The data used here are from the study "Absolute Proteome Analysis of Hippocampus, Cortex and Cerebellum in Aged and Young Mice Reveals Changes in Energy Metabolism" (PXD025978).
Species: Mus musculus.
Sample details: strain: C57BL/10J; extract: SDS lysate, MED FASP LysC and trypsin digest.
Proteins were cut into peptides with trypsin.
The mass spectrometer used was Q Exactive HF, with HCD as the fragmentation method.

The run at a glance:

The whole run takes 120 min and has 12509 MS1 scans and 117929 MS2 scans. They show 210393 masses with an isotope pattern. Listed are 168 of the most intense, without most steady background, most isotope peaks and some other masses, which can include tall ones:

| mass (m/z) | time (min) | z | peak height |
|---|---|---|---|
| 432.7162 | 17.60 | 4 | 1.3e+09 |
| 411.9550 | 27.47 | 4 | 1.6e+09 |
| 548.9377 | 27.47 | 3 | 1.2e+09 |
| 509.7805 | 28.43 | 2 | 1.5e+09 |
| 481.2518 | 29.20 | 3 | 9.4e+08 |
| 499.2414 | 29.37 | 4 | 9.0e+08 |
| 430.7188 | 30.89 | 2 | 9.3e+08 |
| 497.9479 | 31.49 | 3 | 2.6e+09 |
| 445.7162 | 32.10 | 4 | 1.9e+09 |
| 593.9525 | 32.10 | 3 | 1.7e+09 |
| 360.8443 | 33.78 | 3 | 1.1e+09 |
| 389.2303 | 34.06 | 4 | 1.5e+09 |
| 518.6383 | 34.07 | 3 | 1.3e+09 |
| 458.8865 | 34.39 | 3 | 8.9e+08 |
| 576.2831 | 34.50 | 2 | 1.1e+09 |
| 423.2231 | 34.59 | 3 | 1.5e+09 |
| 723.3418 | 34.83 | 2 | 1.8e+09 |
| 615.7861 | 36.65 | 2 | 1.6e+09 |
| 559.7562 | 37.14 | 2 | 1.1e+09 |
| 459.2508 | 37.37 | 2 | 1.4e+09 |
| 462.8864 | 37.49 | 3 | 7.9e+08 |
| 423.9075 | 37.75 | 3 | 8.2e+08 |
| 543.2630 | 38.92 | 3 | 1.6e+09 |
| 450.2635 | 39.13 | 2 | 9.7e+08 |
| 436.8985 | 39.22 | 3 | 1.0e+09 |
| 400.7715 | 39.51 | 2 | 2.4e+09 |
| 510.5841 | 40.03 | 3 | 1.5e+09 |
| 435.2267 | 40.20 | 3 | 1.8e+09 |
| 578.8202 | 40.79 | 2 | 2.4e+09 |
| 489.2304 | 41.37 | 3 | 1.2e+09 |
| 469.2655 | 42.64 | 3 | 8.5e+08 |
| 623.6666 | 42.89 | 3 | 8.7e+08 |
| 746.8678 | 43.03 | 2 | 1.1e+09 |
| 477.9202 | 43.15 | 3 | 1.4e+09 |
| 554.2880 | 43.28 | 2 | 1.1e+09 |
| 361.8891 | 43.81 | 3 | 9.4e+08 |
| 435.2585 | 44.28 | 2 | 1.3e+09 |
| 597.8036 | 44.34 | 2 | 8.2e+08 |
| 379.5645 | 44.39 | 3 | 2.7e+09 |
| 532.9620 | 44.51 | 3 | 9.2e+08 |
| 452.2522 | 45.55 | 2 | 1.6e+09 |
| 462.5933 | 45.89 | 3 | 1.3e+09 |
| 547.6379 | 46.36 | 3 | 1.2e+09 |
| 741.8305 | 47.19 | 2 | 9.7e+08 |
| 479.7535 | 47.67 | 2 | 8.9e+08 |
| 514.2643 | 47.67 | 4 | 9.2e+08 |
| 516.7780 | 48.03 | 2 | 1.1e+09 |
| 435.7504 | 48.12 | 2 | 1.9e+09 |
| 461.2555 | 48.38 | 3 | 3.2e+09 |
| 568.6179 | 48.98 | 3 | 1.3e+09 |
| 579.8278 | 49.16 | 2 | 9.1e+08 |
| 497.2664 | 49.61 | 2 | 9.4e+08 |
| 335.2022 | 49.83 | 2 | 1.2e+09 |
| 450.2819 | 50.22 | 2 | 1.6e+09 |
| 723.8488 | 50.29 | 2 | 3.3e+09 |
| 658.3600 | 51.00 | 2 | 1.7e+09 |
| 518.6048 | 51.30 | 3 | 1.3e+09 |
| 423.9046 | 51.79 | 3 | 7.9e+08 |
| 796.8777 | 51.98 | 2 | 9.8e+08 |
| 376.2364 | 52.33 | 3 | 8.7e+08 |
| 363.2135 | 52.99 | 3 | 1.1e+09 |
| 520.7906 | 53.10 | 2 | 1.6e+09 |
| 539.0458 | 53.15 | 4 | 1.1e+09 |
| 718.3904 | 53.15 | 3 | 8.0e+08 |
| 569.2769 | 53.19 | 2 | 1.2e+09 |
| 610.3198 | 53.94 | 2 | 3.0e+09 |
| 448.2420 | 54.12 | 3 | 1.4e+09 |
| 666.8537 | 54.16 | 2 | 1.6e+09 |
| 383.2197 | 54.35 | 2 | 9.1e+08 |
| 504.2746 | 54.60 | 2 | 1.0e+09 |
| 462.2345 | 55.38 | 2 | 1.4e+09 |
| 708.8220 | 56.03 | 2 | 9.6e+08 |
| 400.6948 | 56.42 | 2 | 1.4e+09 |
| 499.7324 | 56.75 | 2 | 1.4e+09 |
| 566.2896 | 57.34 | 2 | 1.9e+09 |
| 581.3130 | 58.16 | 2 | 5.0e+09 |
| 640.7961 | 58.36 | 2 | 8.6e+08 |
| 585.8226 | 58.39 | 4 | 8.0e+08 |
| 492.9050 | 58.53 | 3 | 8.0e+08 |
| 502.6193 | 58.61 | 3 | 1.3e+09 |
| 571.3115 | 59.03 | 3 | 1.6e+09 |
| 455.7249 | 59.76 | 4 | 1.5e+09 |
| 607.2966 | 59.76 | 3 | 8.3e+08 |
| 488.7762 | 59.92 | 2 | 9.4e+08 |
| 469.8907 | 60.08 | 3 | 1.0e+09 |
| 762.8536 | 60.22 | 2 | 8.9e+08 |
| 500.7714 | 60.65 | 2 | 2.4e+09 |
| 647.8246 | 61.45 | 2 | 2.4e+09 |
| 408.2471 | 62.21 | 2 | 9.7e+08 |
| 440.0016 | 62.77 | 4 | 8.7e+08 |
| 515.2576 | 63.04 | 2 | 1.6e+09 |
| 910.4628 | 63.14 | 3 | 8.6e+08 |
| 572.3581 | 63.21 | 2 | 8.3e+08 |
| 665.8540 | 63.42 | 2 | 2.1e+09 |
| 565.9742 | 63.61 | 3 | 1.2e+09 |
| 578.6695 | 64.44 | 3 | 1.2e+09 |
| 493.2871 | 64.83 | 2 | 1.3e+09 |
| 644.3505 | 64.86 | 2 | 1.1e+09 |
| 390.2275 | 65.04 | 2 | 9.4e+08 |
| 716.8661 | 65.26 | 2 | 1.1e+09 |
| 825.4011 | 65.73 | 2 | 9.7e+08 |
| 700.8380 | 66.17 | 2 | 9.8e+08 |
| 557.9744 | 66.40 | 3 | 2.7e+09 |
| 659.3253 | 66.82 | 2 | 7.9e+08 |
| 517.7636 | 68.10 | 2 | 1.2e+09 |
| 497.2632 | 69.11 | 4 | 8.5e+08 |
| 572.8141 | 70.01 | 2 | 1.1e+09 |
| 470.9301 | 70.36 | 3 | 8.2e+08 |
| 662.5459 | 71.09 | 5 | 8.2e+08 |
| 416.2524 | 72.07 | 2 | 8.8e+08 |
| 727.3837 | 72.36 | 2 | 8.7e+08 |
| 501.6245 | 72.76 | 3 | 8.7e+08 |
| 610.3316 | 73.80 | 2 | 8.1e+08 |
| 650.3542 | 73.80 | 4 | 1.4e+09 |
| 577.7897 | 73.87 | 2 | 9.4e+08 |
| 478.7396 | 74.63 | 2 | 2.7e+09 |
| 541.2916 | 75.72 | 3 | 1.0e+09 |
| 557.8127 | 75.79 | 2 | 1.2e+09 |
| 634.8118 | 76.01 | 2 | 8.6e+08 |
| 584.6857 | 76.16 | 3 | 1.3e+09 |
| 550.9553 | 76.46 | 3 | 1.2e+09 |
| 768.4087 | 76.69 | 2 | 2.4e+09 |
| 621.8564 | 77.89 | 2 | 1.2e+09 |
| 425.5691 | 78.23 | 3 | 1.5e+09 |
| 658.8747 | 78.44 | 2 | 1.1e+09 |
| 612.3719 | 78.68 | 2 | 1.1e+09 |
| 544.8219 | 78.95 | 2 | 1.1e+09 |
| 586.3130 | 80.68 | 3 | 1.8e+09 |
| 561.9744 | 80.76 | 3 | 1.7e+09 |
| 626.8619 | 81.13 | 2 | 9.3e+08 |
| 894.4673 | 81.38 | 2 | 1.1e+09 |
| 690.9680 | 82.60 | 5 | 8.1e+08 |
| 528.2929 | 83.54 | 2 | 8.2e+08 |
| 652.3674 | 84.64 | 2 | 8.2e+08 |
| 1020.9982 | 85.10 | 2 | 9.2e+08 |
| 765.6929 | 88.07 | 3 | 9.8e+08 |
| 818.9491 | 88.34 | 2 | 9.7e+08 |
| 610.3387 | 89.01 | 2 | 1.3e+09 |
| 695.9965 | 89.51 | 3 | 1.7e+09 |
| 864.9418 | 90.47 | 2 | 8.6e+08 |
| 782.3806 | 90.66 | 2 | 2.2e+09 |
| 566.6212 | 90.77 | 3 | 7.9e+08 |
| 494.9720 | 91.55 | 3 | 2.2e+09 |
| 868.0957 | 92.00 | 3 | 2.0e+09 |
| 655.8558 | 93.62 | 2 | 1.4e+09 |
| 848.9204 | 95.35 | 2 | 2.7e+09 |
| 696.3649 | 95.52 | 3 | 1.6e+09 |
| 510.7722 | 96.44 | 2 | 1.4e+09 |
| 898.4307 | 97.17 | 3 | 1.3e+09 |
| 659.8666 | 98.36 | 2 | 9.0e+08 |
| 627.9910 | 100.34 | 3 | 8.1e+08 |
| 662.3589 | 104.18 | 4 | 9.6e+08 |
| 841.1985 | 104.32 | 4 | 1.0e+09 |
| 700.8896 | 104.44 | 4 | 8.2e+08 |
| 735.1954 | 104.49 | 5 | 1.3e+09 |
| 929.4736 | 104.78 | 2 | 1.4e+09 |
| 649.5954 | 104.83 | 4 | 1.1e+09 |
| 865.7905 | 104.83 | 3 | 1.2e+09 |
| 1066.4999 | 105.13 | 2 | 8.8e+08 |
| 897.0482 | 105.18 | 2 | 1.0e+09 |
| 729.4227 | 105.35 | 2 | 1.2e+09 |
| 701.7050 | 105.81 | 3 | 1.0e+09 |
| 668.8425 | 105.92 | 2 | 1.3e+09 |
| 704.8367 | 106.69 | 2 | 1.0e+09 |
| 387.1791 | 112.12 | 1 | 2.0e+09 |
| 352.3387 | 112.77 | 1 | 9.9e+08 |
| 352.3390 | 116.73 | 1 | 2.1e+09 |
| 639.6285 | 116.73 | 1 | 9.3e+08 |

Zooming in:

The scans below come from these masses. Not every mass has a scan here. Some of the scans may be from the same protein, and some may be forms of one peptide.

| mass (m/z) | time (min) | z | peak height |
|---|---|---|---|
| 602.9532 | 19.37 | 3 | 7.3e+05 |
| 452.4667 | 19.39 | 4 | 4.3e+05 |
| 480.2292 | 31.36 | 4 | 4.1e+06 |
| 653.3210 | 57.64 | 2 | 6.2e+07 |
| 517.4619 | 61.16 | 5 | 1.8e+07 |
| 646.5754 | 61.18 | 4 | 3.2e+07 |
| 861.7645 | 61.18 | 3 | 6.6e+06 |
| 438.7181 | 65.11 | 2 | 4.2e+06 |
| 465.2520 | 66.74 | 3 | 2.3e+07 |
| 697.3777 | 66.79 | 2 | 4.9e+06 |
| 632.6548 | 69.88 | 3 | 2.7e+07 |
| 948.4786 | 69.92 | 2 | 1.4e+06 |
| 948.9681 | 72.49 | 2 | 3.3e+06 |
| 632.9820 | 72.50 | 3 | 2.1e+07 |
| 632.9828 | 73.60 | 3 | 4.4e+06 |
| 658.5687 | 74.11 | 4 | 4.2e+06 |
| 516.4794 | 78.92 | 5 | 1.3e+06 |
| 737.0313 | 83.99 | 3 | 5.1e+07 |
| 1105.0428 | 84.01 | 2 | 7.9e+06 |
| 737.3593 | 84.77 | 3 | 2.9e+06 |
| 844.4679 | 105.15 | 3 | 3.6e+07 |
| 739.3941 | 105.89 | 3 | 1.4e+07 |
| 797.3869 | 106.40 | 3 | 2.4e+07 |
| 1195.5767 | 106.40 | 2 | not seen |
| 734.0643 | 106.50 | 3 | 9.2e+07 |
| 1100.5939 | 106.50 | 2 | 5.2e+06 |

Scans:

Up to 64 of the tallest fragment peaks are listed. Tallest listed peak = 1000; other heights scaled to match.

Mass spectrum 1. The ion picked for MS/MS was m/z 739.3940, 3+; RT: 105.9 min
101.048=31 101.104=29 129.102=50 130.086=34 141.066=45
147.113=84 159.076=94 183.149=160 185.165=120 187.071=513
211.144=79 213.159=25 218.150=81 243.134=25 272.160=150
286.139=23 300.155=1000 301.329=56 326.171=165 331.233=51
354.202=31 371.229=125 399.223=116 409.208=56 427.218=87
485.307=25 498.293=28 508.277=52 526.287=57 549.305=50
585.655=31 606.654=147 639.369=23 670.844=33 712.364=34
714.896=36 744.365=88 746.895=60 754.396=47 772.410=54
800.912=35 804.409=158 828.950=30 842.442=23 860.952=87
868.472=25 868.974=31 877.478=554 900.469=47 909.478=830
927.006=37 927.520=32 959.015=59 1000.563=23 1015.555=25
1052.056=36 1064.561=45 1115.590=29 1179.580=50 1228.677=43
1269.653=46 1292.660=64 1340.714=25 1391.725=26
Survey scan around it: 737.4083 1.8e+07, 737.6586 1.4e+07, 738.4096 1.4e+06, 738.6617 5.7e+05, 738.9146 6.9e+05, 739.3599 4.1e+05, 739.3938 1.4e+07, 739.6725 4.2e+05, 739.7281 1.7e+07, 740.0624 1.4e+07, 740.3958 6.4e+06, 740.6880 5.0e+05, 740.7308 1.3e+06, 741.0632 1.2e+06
Assignments: 147.11 y1 | 218.15 y2 | 331.23 y3 | 549.31 y5 | 1064.56 y9 | 1179.58 y10 | 1292.66 y11 | 1391.73 y12 | 746.90 y13(2+) | 804.41 y14(2+) | 860.95 y15(2+) | 909.48 y16(2+) | 959.02 y17(2+) | 1015.56 y18(2+) | 187.07 b2 | 300.16 b3 | 399.22 b4 | 129.10 y1-18 | 130.09 y1-17 | 485.31 y5-64 | 1000.56 y9-64 | 1115.59 y10-64 | 1228.68 y11-64 | 714.90 y13-64(2+) | 772.41 y14-64(2+) | 828.95 y15-64(2+) | 877.48 y16-64(2+) | 900.47 y16-18(2+) | 159.08 a2 | 272.16 a3 | 371.23 a4 | 183.15 PL-28 internal | 185.17 LV-28 internal | 211.14 PL internal | 213.16 LV internal | 243.13 EL internal | 326.17 PLD internal | 427.22 PLDT internal | 526.29 PLDTV internal | 639.37 PLDTVL internal
ID: GELVPLDTVLDMLRDAM[Oxidation]LAK
How sure: probable, 85%
Could also be: GELVPLDTVLDM[Oxidation]LRDAMLAK, unlikely, 15%
The doubt is over which residue is modified.

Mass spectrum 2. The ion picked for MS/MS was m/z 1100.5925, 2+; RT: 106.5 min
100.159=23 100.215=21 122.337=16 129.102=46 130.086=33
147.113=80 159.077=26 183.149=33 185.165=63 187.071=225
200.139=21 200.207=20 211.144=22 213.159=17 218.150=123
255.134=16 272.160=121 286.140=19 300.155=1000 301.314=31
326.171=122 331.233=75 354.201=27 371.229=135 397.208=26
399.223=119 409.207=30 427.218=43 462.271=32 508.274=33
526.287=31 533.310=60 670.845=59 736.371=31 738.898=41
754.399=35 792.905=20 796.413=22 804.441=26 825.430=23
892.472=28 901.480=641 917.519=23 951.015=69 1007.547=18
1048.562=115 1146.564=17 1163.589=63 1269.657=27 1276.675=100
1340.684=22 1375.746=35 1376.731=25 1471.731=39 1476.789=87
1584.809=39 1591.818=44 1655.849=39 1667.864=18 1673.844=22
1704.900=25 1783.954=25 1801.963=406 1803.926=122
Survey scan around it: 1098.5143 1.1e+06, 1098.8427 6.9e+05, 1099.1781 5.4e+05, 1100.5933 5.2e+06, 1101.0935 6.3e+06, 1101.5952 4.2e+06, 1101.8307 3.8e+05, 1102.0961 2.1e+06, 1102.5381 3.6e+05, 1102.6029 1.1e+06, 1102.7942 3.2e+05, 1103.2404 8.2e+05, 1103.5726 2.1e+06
Relative to scan 1, this peptide measures about 15.99 Da lighter. Shared peaks include scan 1's b2, b3, b4, y1, y2 and y3. Moved by the same mass: that scan's y5 to 533.31, y9 to 1048.56, y10 to 1163.59, y11 to 1276.68, y12 to 1375.75.
Assignments: 147.11 y1 | 218.15 y2 | 331.23 y3 | 462.27 y4 | 533.31 y5 | 804.44 y7 | 917.52 y8 | 1048.56 y9 | 1163.59 y10 | 1276.68 y11 | 1375.75 y12 | 1476.79 y13 | 738.90 y13(2+) | 1591.82 y14 | 796.41 y14(2+) | 1704.90 y15 | 1801.96 y16 | 901.48 y16(2+) | 951.02 y17(2+) | 1007.55 y18(2+) | 187.07 b2 | 300.16 b3 | 399.22 b4 | 825.43 b8 | 1667.86 b15 | 129.10 y1-18 | 130.09 y1-17 | 200.14 y2-18 | 1146.56 y10-17 | 1783.95 y16-18 | 892.47 y16-18(2+) | 159.08 a2 | 272.16 a3 | 371.23 a4 | 183.15 PL-28 internal | 185.17 LV-28 internal | 211.14 PL internal | 213.16 LV internal | 326.17 PLD internal | 427.22 PLDT internal | 526.29 PLDTV internal
ID: GELVPLDTVLDMLRDAMLAK
How sure: confident, 99%

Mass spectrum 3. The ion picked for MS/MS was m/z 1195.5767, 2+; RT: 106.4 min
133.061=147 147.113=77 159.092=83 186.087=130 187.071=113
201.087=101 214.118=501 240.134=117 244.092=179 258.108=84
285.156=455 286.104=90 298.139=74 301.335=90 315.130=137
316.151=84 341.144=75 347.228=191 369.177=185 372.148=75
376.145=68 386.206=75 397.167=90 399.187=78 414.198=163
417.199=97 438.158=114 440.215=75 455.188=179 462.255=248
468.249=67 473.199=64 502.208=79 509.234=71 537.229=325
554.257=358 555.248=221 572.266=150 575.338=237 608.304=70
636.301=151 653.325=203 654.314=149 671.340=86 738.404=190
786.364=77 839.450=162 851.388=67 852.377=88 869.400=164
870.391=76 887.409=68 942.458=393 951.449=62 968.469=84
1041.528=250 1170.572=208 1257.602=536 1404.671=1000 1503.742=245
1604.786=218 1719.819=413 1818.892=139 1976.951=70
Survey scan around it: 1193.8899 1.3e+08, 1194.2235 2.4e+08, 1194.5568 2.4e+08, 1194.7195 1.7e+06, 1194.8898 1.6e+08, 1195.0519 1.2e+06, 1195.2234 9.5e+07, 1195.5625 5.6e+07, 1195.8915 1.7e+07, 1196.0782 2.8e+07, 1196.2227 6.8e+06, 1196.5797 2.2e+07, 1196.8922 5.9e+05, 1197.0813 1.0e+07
Assignments: 147.11 y1 | 347.23 y3 | 462.26 y4 | 575.34 y5 | 738.40 y6 | 839.45 y7 | 942.46 y8 | 1041.53 y9 | 1170.57 y10 | 1257.60 y11 | 1404.67 y12 | 1503.74 y13 | 1604.79 y14 | 1719.82 y15 | 1818.89 y16 | 1976.95 y18 | 214.12 b2 | 285.16 b3 | 414.20 b4 | 572.27 b6 | 671.34 b7 | 786.36 b8 | 887.41 b9 | 554.26 b6-18 | 653.33 b7-18 | 654.31 b7-17 | 869.40 b9-18 | 870.39 b9-17 | 968.47 b10-18 | 386.21 a4 | 186.09 NA internal | 187.07 EG internal | 201.09 AE internal | 258.11 AEG internal | 298.14 TVD-18 internal | 315.13 NAE internal | 316.15 TVD internal | 372.15 NAEG internal | 417.20 TVDT internal
ID: VNAEGTVDTVFSEVCTYLDSLK
How sure: confident, 99%

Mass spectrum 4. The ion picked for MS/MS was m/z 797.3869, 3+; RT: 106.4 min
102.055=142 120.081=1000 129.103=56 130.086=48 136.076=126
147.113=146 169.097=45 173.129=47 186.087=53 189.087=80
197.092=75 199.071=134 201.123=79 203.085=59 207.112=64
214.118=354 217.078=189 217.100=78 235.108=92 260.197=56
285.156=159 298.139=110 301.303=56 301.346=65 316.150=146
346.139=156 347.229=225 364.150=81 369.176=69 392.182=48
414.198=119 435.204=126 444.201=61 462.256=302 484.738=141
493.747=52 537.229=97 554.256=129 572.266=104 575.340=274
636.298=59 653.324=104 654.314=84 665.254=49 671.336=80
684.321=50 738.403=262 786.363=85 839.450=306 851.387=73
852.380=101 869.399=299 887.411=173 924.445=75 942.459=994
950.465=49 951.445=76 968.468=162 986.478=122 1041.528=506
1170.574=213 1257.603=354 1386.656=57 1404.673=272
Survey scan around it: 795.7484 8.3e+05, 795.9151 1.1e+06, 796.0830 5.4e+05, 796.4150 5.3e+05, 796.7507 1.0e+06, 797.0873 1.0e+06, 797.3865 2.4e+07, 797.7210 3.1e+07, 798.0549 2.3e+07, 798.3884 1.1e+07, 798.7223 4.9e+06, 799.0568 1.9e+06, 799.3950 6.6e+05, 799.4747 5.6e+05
The same neutral mass as scan 3, at another charge and at about the same time. Shared peaks include that scan's y5, y6, y7, y8, y9, y10, y11 and y12.
Assignments: 147.11 y1 | 260.20 y2 | 347.23 y3 | 462.26 y4 | 575.34 y5 | 738.40 y6 | 839.45 y7 | 942.46 y8 | 1041.53 y9 | 1170.57 y10 | 1257.60 y11 | 1404.67 y12 | 214.12 b2 | 285.16 b3 | 414.20 b4 | 572.27 b6 | 671.34 b7 | 786.36 b8 | 887.41 b9 | 986.48 b10 | 129.10 y1-18 | 130.09 y1-17 | 924.45 y8-18 | 1386.66 y12-18 | 197.09 b2-17 | 554.26 b6-18 | 653.32 b7-18 | 654.31 b7-17 | 869.40 b9-18 | 968.47 b10-18 | 173.13 TV-28 internal | 186.09 NA internal | 201.12 TV internal | 203.09 VC internal | 207.11 FS-28 internal | 235.11 FS internal | 298.14 TVD-18 internal | 316.15 TVD internal | 346.14 FSE-18 internal | 364.15 FSE internal | 392.18 YLD internal | 102.06 immonium E | 120.08 immonium F | 136.08 immonium Y
ID: VNAEGTVDTVFSEVCTYLDSLK
How sure: confident, 99%

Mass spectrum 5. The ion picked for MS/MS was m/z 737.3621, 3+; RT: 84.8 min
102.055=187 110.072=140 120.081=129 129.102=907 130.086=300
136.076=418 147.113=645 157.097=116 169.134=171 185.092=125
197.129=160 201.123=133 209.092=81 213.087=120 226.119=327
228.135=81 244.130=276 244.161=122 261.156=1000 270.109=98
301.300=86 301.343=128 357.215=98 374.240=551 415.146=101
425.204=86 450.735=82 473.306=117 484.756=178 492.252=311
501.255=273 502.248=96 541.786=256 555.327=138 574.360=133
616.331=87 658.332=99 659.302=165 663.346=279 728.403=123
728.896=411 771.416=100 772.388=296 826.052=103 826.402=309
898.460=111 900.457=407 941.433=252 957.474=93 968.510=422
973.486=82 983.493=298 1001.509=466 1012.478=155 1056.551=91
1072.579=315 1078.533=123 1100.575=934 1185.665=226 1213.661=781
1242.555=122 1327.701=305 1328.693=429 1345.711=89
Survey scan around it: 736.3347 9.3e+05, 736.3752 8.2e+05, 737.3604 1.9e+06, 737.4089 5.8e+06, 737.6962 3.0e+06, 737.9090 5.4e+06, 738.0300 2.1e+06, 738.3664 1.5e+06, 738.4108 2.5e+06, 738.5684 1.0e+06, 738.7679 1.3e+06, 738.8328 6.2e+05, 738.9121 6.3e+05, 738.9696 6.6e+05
Assignments: 147.11 y1 | 425.20 y3 | 659.30 y5 | 772.39 y6 | 968.51 y8 | 484.76 y8(2+) | 663.35 b5 | 826.40 b6 | 941.43 b7 | 1012.48 b8 | 1242.56 b10 | 129.10 y1-18 | 130.09 y1-17 | 244.13 y2-18 | 102.06 immonium E | 120.08 immonium F | 136.08 immonium Y
ID: RLETYYN[Deamidated]ATEPVISFYDK
How sure: confident, 99%

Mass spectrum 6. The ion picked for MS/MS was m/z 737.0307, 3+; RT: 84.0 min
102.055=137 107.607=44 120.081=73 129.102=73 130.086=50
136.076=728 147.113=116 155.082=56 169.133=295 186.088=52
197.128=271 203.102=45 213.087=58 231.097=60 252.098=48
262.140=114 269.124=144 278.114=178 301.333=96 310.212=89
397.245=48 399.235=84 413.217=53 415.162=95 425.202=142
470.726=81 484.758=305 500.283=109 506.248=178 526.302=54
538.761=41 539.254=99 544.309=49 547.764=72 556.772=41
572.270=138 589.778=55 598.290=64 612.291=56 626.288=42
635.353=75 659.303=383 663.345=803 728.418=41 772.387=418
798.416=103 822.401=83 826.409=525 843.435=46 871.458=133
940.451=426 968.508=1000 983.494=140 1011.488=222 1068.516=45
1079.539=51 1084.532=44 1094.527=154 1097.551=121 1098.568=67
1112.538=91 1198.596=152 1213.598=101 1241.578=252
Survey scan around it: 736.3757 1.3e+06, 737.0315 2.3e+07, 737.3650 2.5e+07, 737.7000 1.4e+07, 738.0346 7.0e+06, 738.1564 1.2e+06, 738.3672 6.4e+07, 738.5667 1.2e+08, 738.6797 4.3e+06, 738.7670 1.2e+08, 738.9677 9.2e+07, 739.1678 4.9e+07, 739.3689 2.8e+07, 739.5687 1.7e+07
Compared with scan 5, this peptide measures about 0.99 Da lighter. Recurring here: scan 5's b5, b6, y1, y3, y5, y6, y8 and y8(2+). Moved by the same mass: scan 5's b7 to 940.45, b8 to 1011.49, b10 to 1241.58.
Assignments: 147.11 y1 | 262.14 y2 | 425.20 y3 | 572.27 y4 | 659.30 y5 | 772.39 y6 | 871.46 y7 | 968.51 y8 | 484.76 y8(2+) | 1097.55 y9 | 1198.60 y10 | 399.24 b3 | 500.28 b4 | 663.35 b5 | 826.41 b6 | 940.45 b7 | 470.73 b7(2+) | 1011.49 b8 | 506.25 b8(2+) | 1112.54 b9 | 556.77 b9(2+) | 1241.58 b10 | 129.10 y1-18 | 130.09 y1-17 | 1079.54 y9-18 | 1094.53 b9-18 | 547.76 b9-18(2+) | 612.29 b10-18(2+) | 635.35 a5 | 798.42 a6 | 983.49 a8 | 169.13 PV-28 internal | 186.09 NA internal | 197.13 PV internal | 203.10 ET-28 internal | 213.09 ET-18 internal | 231.10 ET internal | 278.11 YN internal | 310.21 PVI internal | 397.25 PVIS internal | 544.31 PVISF internal | 102.06 immonium E | 120.08 immonium F | 136.08 immonium Y
ID: RLETYYNATEPVISFYDK
How sure: confident, 99%

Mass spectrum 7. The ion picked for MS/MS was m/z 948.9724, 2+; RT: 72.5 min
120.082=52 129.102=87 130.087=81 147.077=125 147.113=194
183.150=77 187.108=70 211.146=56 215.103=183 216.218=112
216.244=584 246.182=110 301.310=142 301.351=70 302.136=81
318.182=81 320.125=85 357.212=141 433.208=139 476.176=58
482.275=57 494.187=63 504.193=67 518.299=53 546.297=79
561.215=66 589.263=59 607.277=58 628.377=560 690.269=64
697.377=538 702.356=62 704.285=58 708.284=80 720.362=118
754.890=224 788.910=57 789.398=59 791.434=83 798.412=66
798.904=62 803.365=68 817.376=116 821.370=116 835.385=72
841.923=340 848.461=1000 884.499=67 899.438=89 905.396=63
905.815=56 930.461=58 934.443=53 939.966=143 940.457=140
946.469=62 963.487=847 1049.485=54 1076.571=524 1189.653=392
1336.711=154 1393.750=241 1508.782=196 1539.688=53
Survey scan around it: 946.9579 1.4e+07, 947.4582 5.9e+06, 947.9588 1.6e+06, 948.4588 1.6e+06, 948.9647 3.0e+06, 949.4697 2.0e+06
Assignments: 147.11 y1 | 246.18 y2 | 628.38 y5 | 791.43 y6 | 848.46 y7 | 963.49 y8 | 1076.57 y9 | 1189.65 y10 | 1336.71 y11 | 1393.75 y12 | 697.38 y12(2+) | 1508.78 y13 | 754.89 y13(2+) | 798.41 y14(2+) | 841.92 y15(2+) | 899.44 y16(2+) | 215.10 b2 | 302.14 b3 | 504.19 b5 | 561.22 b6 | 708.28 b7 | 821.37 b8 | 934.44 b9 | 1049.49 b10 | 129.10 y1-18 | 130.09 y1-17 | 357.21 y3-18 | 946.47 y8-17 | 789.40 y14-18(2+) | 690.27 b7-18 | 803.37 b8-18 | 817.38 b15-18(2+) | 187.11 a2 | 939.97 precursor-18(2+) | 940.46 precursor-17(2+) | 318.18 GFL internal | 320.13 N[Deamidated]GF internal | 433.21 N[Deamidated]GFL internal | 482.28 PREV internal | 120.08 immonium F
ID: VDSSN[Deamidated]GFLIDGYPREVK
How sure: confident, 99%

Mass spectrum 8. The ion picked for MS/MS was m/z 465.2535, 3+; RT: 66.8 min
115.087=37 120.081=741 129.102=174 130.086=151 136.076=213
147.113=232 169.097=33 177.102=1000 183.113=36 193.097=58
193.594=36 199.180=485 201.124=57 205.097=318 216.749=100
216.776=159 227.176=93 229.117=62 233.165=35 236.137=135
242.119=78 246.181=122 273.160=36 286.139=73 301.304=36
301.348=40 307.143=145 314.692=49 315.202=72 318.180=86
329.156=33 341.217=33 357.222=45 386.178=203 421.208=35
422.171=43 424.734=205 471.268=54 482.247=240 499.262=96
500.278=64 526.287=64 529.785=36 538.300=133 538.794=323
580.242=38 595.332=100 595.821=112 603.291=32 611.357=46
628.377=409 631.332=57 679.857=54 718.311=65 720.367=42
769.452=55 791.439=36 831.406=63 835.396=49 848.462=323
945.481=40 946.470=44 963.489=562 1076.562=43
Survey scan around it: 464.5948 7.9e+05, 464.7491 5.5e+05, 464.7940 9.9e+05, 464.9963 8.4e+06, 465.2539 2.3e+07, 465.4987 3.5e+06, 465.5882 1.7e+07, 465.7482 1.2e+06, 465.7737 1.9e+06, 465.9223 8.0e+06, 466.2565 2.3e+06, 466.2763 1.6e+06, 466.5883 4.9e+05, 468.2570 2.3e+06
Against scan 7, the neutral mass is about 503.19 Da lighter. Recurring here: that scan's y1, y2, y5, y6, y7 and y8. Moved by the same mass: scan 7's b7 to 205.10 (b2 here), b8 to 318.18 (b3 here).
Assignments: 147.11 y1 | 246.18 y2 | 628.38 y5 | 314.69 y5(2+) | 791.44 y6 | 848.46 y7 | 424.73 y7(2+) | 963.49 y8 | 482.25 y8(2+) | 538.79 y9(2+) | 595.33 y10(2+) | 205.10 b2 | 318.18 b3 | 129.10 y1-18 | 130.09 y1-17 | 945.48 y8-18 | 946.47 y8-17 | 529.79 y9-18(2+) | 177.10 a2 | 199.18 LI-28 internal | 201.12 ID-28 internal | 227.18 LI internal | 229.12 ID internal | 286.14 IDG internal | 120.08 immonium F | 136.08 immonium Y
ID: GFLIDGYPREVK
How sure: confident, 99%

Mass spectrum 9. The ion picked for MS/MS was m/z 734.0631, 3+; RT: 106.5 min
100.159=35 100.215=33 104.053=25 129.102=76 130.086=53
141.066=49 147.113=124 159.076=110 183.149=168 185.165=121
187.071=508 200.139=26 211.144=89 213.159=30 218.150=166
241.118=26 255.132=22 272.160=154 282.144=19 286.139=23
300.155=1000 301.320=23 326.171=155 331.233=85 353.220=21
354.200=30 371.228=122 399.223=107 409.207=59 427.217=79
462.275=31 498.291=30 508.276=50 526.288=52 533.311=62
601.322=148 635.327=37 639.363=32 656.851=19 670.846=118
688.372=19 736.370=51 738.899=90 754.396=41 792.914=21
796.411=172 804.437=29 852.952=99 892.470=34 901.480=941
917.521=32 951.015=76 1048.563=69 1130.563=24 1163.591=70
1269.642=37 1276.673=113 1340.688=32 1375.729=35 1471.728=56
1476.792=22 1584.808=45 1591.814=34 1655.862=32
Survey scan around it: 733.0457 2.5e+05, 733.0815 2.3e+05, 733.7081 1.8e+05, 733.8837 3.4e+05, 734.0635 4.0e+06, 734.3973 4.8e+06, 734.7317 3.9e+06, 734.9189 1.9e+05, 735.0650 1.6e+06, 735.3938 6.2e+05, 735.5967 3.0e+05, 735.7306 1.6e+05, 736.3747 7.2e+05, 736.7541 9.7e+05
Same neutral mass as scan 2, in a different charge state and at about the same time. Recurring here: scan 2's y10, y11, y13, y13(2+), y14, y14(2+), y16(2+) and y17(2+).
Assignments: 147.11 y1 | 218.15 y2 | 331.23 y3 | 462.28 y4 | 533.31 y5 | 804.44 y7 | 917.52 y8 | 1048.56 y9 | 1163.59 y10 | 1276.67 y11 | 688.37 y12(2+) | 1476.79 y13 | 738.90 y13(2+) | 1591.81 y14 | 796.41 y14(2+) | 852.95 y15(2+) | 901.48 y16(2+) | 951.02 y17(2+) | 187.07 b2 | 300.16 b3 | 399.22 b4 | 129.10 y1-18 | 130.09 y1-17 | 200.14 y2-18 | 892.47 y16-18(2+) | 282.14 b3-18 | 159.08 a2 | 272.16 a3 | 371.23 a4 | 183.15 PL-28 internal | 185.17 LV-28 internal | 211.14 PL internal | 213.16 LV internal | 326.17 PLD internal | 427.22 PLDT internal | 526.29 PLDTV internal | 104.05 immonium M
ID: GELVPLDTVLDMLRDAMLAK
How sure: confident, 99%

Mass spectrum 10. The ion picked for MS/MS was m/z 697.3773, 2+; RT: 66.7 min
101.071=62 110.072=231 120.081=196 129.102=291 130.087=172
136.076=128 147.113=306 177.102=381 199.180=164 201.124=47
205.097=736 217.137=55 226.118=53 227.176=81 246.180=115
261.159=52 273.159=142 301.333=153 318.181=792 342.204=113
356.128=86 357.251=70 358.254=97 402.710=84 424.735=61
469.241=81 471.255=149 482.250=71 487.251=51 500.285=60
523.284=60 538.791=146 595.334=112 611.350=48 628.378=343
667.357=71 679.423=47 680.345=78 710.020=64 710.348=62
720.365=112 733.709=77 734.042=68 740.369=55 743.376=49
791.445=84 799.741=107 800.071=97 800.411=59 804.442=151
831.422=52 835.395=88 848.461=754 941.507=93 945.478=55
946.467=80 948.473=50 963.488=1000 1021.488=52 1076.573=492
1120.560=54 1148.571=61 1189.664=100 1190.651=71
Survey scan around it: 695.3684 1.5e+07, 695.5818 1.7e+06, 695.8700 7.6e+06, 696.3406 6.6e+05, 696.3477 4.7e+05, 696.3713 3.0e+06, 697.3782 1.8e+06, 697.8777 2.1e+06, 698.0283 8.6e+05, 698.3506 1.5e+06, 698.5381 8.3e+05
The same neutral mass as scan 8, in a different charge state and at about the same time. The peaks in common include that scan's y5, y6, y7, y7(2+), y8, y8(2+), y9(2+) and y10(2+).
Assignments: 147.11 y1 | 246.18 y2 | 628.38 y5 | 791.45 y6 | 848.46 y7 | 424.74 y7(2+) | 963.49 y8 | 482.25 y8(2+) | 1076.57 y9 | 538.79 y9(2+) | 1189.66 y10 | 595.33 y10(2+) | 205.10 b2 | 318.18 b3 | 1148.57 b10 | 129.10 y1-18 | 130.09 y1-17 | 611.35 y5-17 | 945.48 y8-18 | 946.47 y8-17 | 177.10 a2 | 199.18 LI-28 internal | 227.18 LI internal | 261.16 FL internal | 342.20 LID internal | 120.08 immonium F | 136.08 immonium Y
ID: GFLIDGYPREVK
How sure: confident, 99%

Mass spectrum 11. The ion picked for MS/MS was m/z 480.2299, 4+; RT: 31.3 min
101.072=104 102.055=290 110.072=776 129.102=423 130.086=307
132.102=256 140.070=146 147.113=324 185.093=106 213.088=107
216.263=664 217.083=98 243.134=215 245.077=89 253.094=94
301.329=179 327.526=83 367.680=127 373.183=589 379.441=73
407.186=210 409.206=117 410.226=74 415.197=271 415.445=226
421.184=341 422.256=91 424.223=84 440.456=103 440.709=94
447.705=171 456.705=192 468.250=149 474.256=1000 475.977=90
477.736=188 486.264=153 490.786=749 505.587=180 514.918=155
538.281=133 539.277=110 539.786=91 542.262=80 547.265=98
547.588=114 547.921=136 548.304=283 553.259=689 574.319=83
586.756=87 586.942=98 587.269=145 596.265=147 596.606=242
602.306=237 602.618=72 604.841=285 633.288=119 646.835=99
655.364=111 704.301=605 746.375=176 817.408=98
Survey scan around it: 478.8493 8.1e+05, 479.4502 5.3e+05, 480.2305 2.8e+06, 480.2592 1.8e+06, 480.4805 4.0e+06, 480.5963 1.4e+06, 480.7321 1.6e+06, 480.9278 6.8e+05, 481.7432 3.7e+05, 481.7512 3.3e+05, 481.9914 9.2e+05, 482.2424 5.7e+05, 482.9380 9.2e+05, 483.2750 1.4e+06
Assignments: 132.10 y1 | 539.28 y9(2+) | 373.18 b3 | 486.26 b4 | 704.30 b6 | 421.18 b7(2+) | 456.71 b8(2+) | 514.92 b13(3+) | 553.26 b14(3+) | 596.27 b15(3+) | 243.13 y2-18 | 468.25 b4-18 | 447.71 b8-18(2+) | 475.98 precursor-17(4+) | 102.06 immonium E | 110.07 immonium H
ID: RTDLCDHALHRSHDEL
How sure: confident, 99%

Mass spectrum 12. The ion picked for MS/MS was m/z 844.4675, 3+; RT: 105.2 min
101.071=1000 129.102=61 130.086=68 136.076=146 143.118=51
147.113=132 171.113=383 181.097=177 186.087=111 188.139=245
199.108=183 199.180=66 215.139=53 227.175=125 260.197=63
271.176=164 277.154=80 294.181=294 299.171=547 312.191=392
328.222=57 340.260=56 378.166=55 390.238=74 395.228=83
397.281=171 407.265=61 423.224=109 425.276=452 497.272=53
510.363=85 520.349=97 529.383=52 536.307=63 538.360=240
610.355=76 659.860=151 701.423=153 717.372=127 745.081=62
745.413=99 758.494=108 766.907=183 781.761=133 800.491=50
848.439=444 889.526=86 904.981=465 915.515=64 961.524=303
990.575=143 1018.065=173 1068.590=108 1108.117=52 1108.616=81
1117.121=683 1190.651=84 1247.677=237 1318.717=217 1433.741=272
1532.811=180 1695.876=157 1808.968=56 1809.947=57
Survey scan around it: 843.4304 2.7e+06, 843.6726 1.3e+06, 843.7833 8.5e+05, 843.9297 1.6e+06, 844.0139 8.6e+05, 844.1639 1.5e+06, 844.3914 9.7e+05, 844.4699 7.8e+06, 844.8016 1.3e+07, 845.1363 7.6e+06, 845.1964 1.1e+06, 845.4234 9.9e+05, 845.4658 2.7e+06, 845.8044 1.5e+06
Assignments: 147.11 y1 | 260.20 y2 | 529.38 y4 | 758.49 y6 | 889.53 y7 | 990.58 y8 | 1190.65 y10 | 1247.68 y11 | 1318.72 y12 | 659.86 y12(2+) | 1433.74 y13 | 717.37 y13(2+) | 1532.81 y14 | 766.91 y14(2+) | 1695.88 y15 | 848.44 y15(2+) | 1808.97 y16 | 904.98 y16(2+) | 961.52 y17(2+) | 1018.07 y18(2+) | 1068.59 y19(2+) | 1117.12 y20(2+) | 745.08 y20(3+) | 171.11 b2 | 299.17 b3 | 497.27 b5 | 610.36 b6 | 129.10 y1-18 | 130.09 y1-17 | 1108.12 y20-18(2+) | 143.12 a2 | 271.18 a3 | 181.10 PT-18 internal | 186.09 GQ internal | 199.11 PT internal | 199.18 LL-28 internal | 215.14 TL internal | 227.18 LL internal | 277.15 LY internal | 294.18 PTL-18 internal | 312.19 PTL internal | 328.22 TLL internal | 340.26 LLL internal | 378.17 YVD internal | 390.24 LLY internal | 425.28 PTLL internal | 538.36 PTLLL internal | 701.42 PTLLLY internal | 101.07 immonium Q | 136.08 immonium Y | 745.41 y20(3+) iso1 | 1108.62 y20-18(2+) iso1
ID: IGQPTLLLYVDAGAETMTQRLLK
How sure: confident, 99%

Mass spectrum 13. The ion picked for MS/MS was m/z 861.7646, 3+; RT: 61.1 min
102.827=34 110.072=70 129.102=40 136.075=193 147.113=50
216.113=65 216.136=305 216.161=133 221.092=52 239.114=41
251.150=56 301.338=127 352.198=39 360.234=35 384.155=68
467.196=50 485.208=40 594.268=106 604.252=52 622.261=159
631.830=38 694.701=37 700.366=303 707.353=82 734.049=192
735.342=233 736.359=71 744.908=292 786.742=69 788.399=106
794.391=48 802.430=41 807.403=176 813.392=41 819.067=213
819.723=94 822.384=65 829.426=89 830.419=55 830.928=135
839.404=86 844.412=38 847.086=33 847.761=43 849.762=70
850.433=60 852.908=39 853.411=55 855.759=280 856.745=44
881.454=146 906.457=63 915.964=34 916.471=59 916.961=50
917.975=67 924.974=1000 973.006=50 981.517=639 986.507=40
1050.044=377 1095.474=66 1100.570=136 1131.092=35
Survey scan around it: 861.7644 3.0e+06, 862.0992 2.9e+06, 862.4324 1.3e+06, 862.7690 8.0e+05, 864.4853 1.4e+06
Assignments: 147.11 y1 | 360.23 y3 | 807.40 y8 | 906.46 y9 | 631.83 y12(2+) | 744.91 y14(2+) | 802.43 y15(2+) | 830.93 y16(2+) | 881.45 y17(2+) | 924.97 y18(2+) | 981.52 y19(2+) | 1050.04 y20(2+) | 1100.57 y21(2+) | 734.05 y21(3+) | 788.40 y22(3+) | 221.09 b2 | 384.16 b3 | 485.21 b4 | 622.26 b5 | 735.34 b6 | 822.38 b7 | 1095.47 b10 | 839.40 b15(2+) | 129.10 y1-18 | 915.96 y18-18(2+) | 916.47 y18-17(2+) | 973.01 y19-17(2+) | 467.20 b4-18 | 604.25 b5-18 | 830.42 b15-18(2+) | 594.27 a5 | 707.35 a6 | 855.76 precursor-18(3+) | 239.11 TH internal | 251.15 HL internal | 352.20 THL internal | 110.07 immonium H | 136.08 immonium Y
ID: YGYTHLSTGDLLRAEVSSGSERGK
How sure: confident, 99%

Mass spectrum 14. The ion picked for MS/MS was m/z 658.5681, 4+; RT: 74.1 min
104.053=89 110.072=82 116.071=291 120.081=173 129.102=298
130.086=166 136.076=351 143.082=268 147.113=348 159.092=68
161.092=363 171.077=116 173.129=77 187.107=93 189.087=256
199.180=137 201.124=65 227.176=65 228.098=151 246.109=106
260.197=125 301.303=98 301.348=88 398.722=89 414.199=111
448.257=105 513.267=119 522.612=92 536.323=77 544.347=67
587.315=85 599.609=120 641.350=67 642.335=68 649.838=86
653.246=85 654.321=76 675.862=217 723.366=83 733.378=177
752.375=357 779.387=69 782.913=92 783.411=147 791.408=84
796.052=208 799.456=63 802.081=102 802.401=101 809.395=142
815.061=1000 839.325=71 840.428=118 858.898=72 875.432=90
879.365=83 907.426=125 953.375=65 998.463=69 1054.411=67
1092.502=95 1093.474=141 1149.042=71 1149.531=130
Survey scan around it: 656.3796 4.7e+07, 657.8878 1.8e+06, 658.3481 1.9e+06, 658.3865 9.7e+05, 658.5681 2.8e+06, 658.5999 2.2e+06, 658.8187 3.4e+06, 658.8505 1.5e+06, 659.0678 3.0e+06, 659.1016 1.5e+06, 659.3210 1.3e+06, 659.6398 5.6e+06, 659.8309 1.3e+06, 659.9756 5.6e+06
Assignments: 147.11 y1 | 260.20 y2 | 448.26 y4 | 675.86 y12(2+) | 733.38 y13(2+) | 782.91 y14(2+) | 840.43 y15(2+) | 723.37 y20(3+) | 752.38 y21(3+) | 796.05 y22(3+) | 815.06 y23(3+) | 189.09 b2 | 246.11 b3 | 1092.50 b21(2+) | 129.10 y1-18 | 130.09 y1-17 | 171.08 b2-18 | 228.10 b3-18 | 161.09 a2 | 143.08 AA internal | 104.05 immonium M | 120.08 immonium F | 783.41 y14(2+) iso1
ID: STGMSSRSGTDVDAANLRETFMGLK
How sure: probable, 90%

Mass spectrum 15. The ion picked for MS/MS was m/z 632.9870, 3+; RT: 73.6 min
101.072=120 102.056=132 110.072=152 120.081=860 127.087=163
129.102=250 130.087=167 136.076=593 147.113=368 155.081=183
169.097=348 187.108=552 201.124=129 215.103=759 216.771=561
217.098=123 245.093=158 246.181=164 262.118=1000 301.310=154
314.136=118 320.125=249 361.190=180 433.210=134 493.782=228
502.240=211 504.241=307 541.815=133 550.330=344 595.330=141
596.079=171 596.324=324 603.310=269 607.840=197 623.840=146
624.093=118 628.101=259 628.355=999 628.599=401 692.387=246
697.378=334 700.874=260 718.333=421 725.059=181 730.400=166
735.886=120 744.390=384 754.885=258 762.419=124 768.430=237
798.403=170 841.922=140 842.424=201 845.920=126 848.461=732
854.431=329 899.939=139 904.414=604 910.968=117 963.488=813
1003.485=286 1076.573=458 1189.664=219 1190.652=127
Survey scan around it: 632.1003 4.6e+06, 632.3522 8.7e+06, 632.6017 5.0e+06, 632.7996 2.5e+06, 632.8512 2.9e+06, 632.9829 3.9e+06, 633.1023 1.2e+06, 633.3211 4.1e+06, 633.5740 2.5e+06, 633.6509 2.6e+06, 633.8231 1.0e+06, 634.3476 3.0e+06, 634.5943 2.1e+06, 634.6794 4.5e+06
Same neutral mass as scan 7, at another charge. The peaks in common include scan 7's y7, y8, y9, y10, y12(2+), y13(2+), y14(2+) and y15(2+).
Assignments: 147.11 y1 | 246.18 y2 | 848.46 y7 | 963.49 y8 | 1076.57 y9 | 1189.66 y10 | 595.33 y10(2+) | 697.38 y12(2+) | 754.89 y13(2+) | 798.40 y14(2+) | 841.92 y15(2+) | 215.10 b2 | 129.10 y1-18 | 130.09 y1-17 | 187.11 a2 | 320.13 N[Deamidated]GF internal | 433.21 N[Deamidated]GFL internal | 102.06 immonium E | 120.08 immonium F | 136.08 immonium Y | 842.42 y15(2+) iso1
ID: VDSSN[Deamidated]GFLIDGYPREVK
How sure: probable, 90%

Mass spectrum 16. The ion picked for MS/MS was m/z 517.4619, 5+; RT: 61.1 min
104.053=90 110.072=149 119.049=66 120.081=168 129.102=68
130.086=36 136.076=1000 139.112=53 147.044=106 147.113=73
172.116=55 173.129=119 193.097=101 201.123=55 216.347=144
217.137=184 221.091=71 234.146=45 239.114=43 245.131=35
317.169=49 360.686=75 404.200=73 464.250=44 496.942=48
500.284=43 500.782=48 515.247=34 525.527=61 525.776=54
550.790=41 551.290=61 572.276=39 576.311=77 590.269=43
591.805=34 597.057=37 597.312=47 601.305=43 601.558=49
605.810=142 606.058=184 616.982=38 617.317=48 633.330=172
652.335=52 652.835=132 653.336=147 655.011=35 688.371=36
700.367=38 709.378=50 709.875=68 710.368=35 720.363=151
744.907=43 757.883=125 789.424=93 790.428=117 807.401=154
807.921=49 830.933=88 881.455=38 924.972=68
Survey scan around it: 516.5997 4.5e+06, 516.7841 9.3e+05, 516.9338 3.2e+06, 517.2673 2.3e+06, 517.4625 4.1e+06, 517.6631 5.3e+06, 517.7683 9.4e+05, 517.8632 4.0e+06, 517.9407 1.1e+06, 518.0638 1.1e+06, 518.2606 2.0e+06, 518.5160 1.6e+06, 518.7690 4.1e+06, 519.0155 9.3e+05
Same neutral mass as scan 13, at another charge and at about the same time. Shared peaks include that scan's b2, y1, y8, y14(2+), y16(2+), y17(2+) and y18(2+).
Assignments: 147.11 y1 | 576.31 y5 | 633.33 y6 | 317.17 y6(2+) | 720.36 y7 | 360.69 y7(2+) | 807.40 y8 | 404.20 y8(2+) | 688.37 y13(2+) | 744.91 y14(2+) | 496.94 y14(3+) | 830.93 y16(2+) | 881.46 y17(2+) | 924.97 y18(2+) | 616.98 y18(3+) | 700.37 y20(3+) | 221.09 b2 | 129.10 y1-18 | 130.09 y1-17 | 193.10 a2 | 173.13 LS-28 internal | 201.12 LS internal | 239.11 TH internal | 110.07 immonium H | 136.08 immonium Y | 617.32 y18(3+) iso1
ID: YGYTHLSTGDLLRAEVSSGSERGK
How sure: confident, 99%

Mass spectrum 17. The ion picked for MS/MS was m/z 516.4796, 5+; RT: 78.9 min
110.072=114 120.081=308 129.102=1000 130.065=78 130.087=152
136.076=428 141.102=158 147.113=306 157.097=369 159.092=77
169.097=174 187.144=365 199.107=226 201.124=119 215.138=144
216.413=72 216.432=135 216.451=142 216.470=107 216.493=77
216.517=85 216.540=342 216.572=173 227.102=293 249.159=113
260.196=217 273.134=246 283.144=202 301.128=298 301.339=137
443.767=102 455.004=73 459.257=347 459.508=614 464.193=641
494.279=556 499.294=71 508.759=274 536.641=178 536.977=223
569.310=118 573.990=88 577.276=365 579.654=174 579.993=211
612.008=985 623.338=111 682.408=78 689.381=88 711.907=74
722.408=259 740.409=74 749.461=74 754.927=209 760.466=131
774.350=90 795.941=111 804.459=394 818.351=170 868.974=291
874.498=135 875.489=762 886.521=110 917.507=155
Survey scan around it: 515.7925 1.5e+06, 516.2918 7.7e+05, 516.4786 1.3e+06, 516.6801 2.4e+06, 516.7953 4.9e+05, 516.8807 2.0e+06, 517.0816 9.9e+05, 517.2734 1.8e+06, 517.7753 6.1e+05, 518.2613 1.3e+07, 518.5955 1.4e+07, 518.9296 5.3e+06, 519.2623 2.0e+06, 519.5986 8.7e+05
Assignments: 147.11 y1 | 749.46 y6 | 886.52 y7 | 443.77 y7(2+) | 754.93 y13(2+) | 804.46 y14(2+) | 536.64 y14(3+) | 868.97 y15(2+) | 579.65 y15(3+) | 917.51 y16(2+) | 612.01 y16(3+) | 301.13 b2 | 464.19 b3 | 577.28 b4 | 129.10 y1-18 | 130.09 y1-17 | 215.14 y4-17(2+) | 795.94 y14-17(2+) | 273.13 a2 | 722.41 PAHFRL internal | 110.07 immonium H | 120.08 immonium F | 136.08 immonium Y | 159.09 immonium W | 536.98 y14(3+) iso1 | 579.99 y15(3+) iso1
ID: NWYLPAPEVSPRNPAHFRLVSK
How sure: probable, 90%

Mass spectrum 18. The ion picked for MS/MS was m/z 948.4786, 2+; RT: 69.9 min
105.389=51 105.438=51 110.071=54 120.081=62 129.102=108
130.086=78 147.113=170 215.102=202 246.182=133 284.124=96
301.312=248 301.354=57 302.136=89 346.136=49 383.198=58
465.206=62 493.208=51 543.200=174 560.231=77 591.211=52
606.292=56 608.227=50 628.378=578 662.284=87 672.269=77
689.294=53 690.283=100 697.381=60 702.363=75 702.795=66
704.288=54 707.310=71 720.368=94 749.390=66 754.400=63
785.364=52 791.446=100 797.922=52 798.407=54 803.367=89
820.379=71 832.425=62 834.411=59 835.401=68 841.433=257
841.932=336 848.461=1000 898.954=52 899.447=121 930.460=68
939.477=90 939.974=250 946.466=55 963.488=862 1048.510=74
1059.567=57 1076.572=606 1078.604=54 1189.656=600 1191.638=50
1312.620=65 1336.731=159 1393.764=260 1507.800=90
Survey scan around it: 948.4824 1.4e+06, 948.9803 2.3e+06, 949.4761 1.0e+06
Compared with scan 7, the neutral mass is about 0.99 Da lighter. Shared peaks include that scan's y6, y7, y8, y9, y10, y11, y12 and y12(2+). Moved by the same mass: scan 7's b6 to 560.23, b7 to 707.31, b8 to 820.38, b10 to 1048.51, y13 to 1507.80.
Assignments: 147.11 y1 | 246.18 y2 | 628.38 y5 | 791.45 y6 | 848.46 y7 | 963.49 y8 | 1076.57 y9 | 1189.66 y10 | 1336.73 y11 | 1393.76 y12 | 697.38 y12(2+) | 1507.80 y13 | 754.40 y13(2+) | 797.92 y14(2+) | 841.43 y15(2+) | 898.95 y16(2+) | 215.10 b2 | 302.14 b3 | 560.23 b6 | 707.31 b7 | 820.38 b8 | 1048.51 b10 | 129.10 y1-18 | 130.09 y1-17 | 946.47 y8-17 | 1059.57 y9-17 | 832.43 y15-18(2+) | 284.12 b3-18 | 543.20 b6-17 | 689.29 b7-18 | 690.28 b7-17 | 803.37 b8-17 | 939.48 precursor-18(2+) | 939.97 precursor-17(2+) | 346.14 SSNG internal | 120.08 immonium F | 841.93 y15(2+) iso1
ID: VDSSNGFLIDGYPREVK
How sure: confident, 99%

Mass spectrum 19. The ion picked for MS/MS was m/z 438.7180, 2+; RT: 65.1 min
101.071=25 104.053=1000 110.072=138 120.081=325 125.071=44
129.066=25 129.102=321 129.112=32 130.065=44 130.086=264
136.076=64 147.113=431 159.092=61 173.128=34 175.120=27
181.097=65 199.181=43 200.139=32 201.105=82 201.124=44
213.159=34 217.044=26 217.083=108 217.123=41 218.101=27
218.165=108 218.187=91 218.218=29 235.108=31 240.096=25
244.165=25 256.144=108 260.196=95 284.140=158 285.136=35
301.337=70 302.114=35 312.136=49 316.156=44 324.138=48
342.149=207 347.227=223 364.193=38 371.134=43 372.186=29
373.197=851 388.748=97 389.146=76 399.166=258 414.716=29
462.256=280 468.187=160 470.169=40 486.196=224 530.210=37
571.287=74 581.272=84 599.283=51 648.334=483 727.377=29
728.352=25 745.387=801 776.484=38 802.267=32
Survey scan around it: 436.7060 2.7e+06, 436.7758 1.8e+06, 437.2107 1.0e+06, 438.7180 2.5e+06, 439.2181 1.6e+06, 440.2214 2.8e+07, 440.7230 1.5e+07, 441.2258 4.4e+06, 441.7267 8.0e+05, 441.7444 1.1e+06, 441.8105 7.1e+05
Assignments: 147.11 y1 | 260.20 y2 | 347.23 y3 | 462.26 y4 | 648.33 y5 | 745.39 y6 | 373.20 y6(2+) | 530.21 b4 | 129.10 y1-18 | 130.09 y1-17 | 316.16 y5-17(2+) | 727.38 y6-18 | 364.19 y6-18(2+) | 201.11 a2 | 173.13 SI-28 internal | 201.12 SI internal | 256.14 PW-28 internal | 284.14 PW internal | 302.11 WD internal | 371.13 WDS-18 internal | 389.15 WDS internal | 399.17 PWD internal | 486.20 PWDS internal | 599.28 PWDSI internal | 104.05 immonium M | 159.09 immonium W
ID: MPWDSIK
How sure: confident, 99%

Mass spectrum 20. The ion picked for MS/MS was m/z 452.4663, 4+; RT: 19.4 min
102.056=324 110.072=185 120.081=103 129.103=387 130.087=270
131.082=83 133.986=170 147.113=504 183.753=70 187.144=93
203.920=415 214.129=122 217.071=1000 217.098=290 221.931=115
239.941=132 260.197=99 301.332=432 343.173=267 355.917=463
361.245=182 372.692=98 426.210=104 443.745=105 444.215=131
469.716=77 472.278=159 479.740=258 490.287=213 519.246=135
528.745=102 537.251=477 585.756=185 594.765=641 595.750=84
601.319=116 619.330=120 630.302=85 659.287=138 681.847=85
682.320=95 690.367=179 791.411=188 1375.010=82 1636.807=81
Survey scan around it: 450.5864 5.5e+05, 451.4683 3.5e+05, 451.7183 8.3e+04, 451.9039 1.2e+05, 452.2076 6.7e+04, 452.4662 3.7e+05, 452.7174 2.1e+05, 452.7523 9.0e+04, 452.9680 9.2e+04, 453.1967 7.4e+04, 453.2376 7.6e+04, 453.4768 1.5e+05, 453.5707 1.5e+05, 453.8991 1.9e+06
Assignments: 147.11 y1 | 260.20 y2 | 361.25 y3 | 490.29 y4 | 619.33 y5 | 426.21 y11(3+) | 682.32 y12(2+) | 214.13 b2 | 343.17 b3 | 444.22 b4 | 372.69 b7(2+) | 479.74 b9(2+) | 537.25 b10(2+) | 594.77 b11(2+) | 659.29 b12(2+) | 129.10 y1-18 | 130.09 y1-17 | 472.28 y4-18 | 601.32 y5-18 | 585.76 b11-18(2+) | 102.06 immonium E
ID: RGETSGRVDDN[Deamidated]EETIK
How sure: confident, 99%

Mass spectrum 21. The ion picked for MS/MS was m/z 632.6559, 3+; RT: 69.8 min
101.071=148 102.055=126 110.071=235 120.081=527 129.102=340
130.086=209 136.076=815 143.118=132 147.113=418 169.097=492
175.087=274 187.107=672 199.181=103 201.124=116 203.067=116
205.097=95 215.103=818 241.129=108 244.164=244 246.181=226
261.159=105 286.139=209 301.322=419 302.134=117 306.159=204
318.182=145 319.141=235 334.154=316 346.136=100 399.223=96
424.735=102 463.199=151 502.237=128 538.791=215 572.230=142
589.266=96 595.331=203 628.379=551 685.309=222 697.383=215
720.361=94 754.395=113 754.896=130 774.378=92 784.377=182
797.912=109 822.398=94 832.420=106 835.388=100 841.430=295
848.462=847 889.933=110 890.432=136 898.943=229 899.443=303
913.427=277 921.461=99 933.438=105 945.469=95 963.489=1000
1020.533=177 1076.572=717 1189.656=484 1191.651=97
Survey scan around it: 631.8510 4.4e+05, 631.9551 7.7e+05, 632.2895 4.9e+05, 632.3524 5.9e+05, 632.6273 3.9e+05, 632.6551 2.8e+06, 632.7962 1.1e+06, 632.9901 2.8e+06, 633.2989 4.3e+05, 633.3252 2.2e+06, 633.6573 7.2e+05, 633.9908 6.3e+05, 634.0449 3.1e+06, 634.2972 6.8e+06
The same neutral mass as scan 18, at another charge and at about the same time. Recurring here: that scan's y8, y9, y10, y12(2+), y13(2+), y14(2+), y15(2+) and y16(2+).
Assignments: 147.11 y1 | 246.18 y2 | 628.38 y5 | 848.46 y7 | 424.74 y7(2+) | 963.49 y8 | 1076.57 y9 | 538.79 y9(2+) | 1189.66 y10 | 595.33 y10(2+) | 697.38 y12(2+) | 754.40 y13(2+) | 797.91 y14(2+) | 841.43 y15(2+) | 898.94 y16(2+) | 215.10 b2 | 302.13 b3 | 129.10 y1-18 | 130.09 y1-17 | 832.42 y15-18(2+) | 889.93 y16-18(2+) | 890.43 y16-17(2+) | 187.11 a2 | 203.07 DS internal | 205.10 GF internal | 261.16 FL internal | 286.14 IDG internal | 318.18 GFL internal | 319.14 NGF internal | 346.14 SSNG internal | 399.22 LIDG internal | 102.06 immonium E | 120.08 immonium F | 136.08 immonium Y | 754.90 y13(2+) iso1 | 899.44 y16(2+) iso1
ID: VDSSNGFLIDGYPREVK
How sure: confident, 99%

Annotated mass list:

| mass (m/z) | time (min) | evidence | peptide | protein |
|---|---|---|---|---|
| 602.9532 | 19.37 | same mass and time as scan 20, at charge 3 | RGETSGRVDDN[Deamidated]EETIK | Ak1 |
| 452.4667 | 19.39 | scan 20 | RGETSGRVDDN[Deamidated]EETIK | Ak1 |
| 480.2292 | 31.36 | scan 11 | RTDLCDHALHRSHDEL | Cnpy2 |
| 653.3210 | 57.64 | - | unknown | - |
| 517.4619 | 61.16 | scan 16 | YGYTHLSTGDLLRAEVSSGSERGK | Ak1 |
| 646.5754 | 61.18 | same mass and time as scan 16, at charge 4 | YGYTHLSTGDLLRAEVSSGSERGK | Ak1 |
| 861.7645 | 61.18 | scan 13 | YGYTHLSTGDLLRAEVSSGSERGK | Ak1 |
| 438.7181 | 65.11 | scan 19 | MPWDSIK | Ermp1 |
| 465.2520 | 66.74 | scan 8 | GFLIDGYPREVK | Ak1 (or a close relative) |
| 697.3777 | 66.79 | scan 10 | GFLIDGYPREVK | Ak1 (or a close relative) |
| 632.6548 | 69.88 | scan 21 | VDSSNGFLIDGYPREVK | Ak1 |
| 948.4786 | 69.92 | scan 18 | VDSSNGFLIDGYPREVK | Ak1 |
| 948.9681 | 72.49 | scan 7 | VDSSN[Deamidated]GFLIDGYPREVK | Ak1 |
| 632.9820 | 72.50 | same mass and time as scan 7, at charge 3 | VDSSN[Deamidated]GFLIDGYPREVK | Ak1 |
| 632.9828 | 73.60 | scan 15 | VDSSN[Deamidated]GFLIDGYPREVK | Ak1 |
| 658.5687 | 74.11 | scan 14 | STGMSSRSGTDVDAANLRETFMGLK | Casp3 |
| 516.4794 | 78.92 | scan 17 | NWYLPAPEVSPRNPAHFRLVSK | Ermp1 |
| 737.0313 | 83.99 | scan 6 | RLETYYNATEPVISFYDK | Ak1 |
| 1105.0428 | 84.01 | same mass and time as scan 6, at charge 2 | RLETYYNATEPVISFYDK | Ak1 |
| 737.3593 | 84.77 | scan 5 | RLETYYN[Deamidated]ATEPVISFYDK | Ak1 |
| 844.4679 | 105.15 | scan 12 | IGQPTLLLYVDAGAETMTQRLLK | Ak1 |
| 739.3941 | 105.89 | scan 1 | GELVPLDTVLDMLRDAM[Oxidation]LAK (site uncertain) | Ak1 |
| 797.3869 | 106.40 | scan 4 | VNAEGTVDTVFSEVCTYLDSLK | Ak1 |
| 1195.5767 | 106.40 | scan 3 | VNAEGTVDTVFSEVCTYLDSLK | Ak1 |
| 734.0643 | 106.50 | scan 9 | GELVPLDTVLDMLRDAMLAK | Ak1 |
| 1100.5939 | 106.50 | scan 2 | GELVPLDTVLDMLRDAMLAK | Ak1 |

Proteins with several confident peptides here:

- Scans 1, 2, 3, 4, 5, 6, 7, 8, 9, 10, 12, 13, 15, 16, 18, 20 and 21: 8 peptides of Adenylate kinase isoenzyme 1 (Ak1, Q9R0Y5). These scans cover residues 32-55, 64-100, 109-147, 149-166 and 173-194 of its 194 residues. 1 of the peptides could also come from a close relative.
- Scans 17 and 19: 2 peptides of Endoplasmic reticulum metallopeptidase 1 (Ermp1, Q3UVK0). These scans cover residues 753-774 and 777-783 of its 898 residues.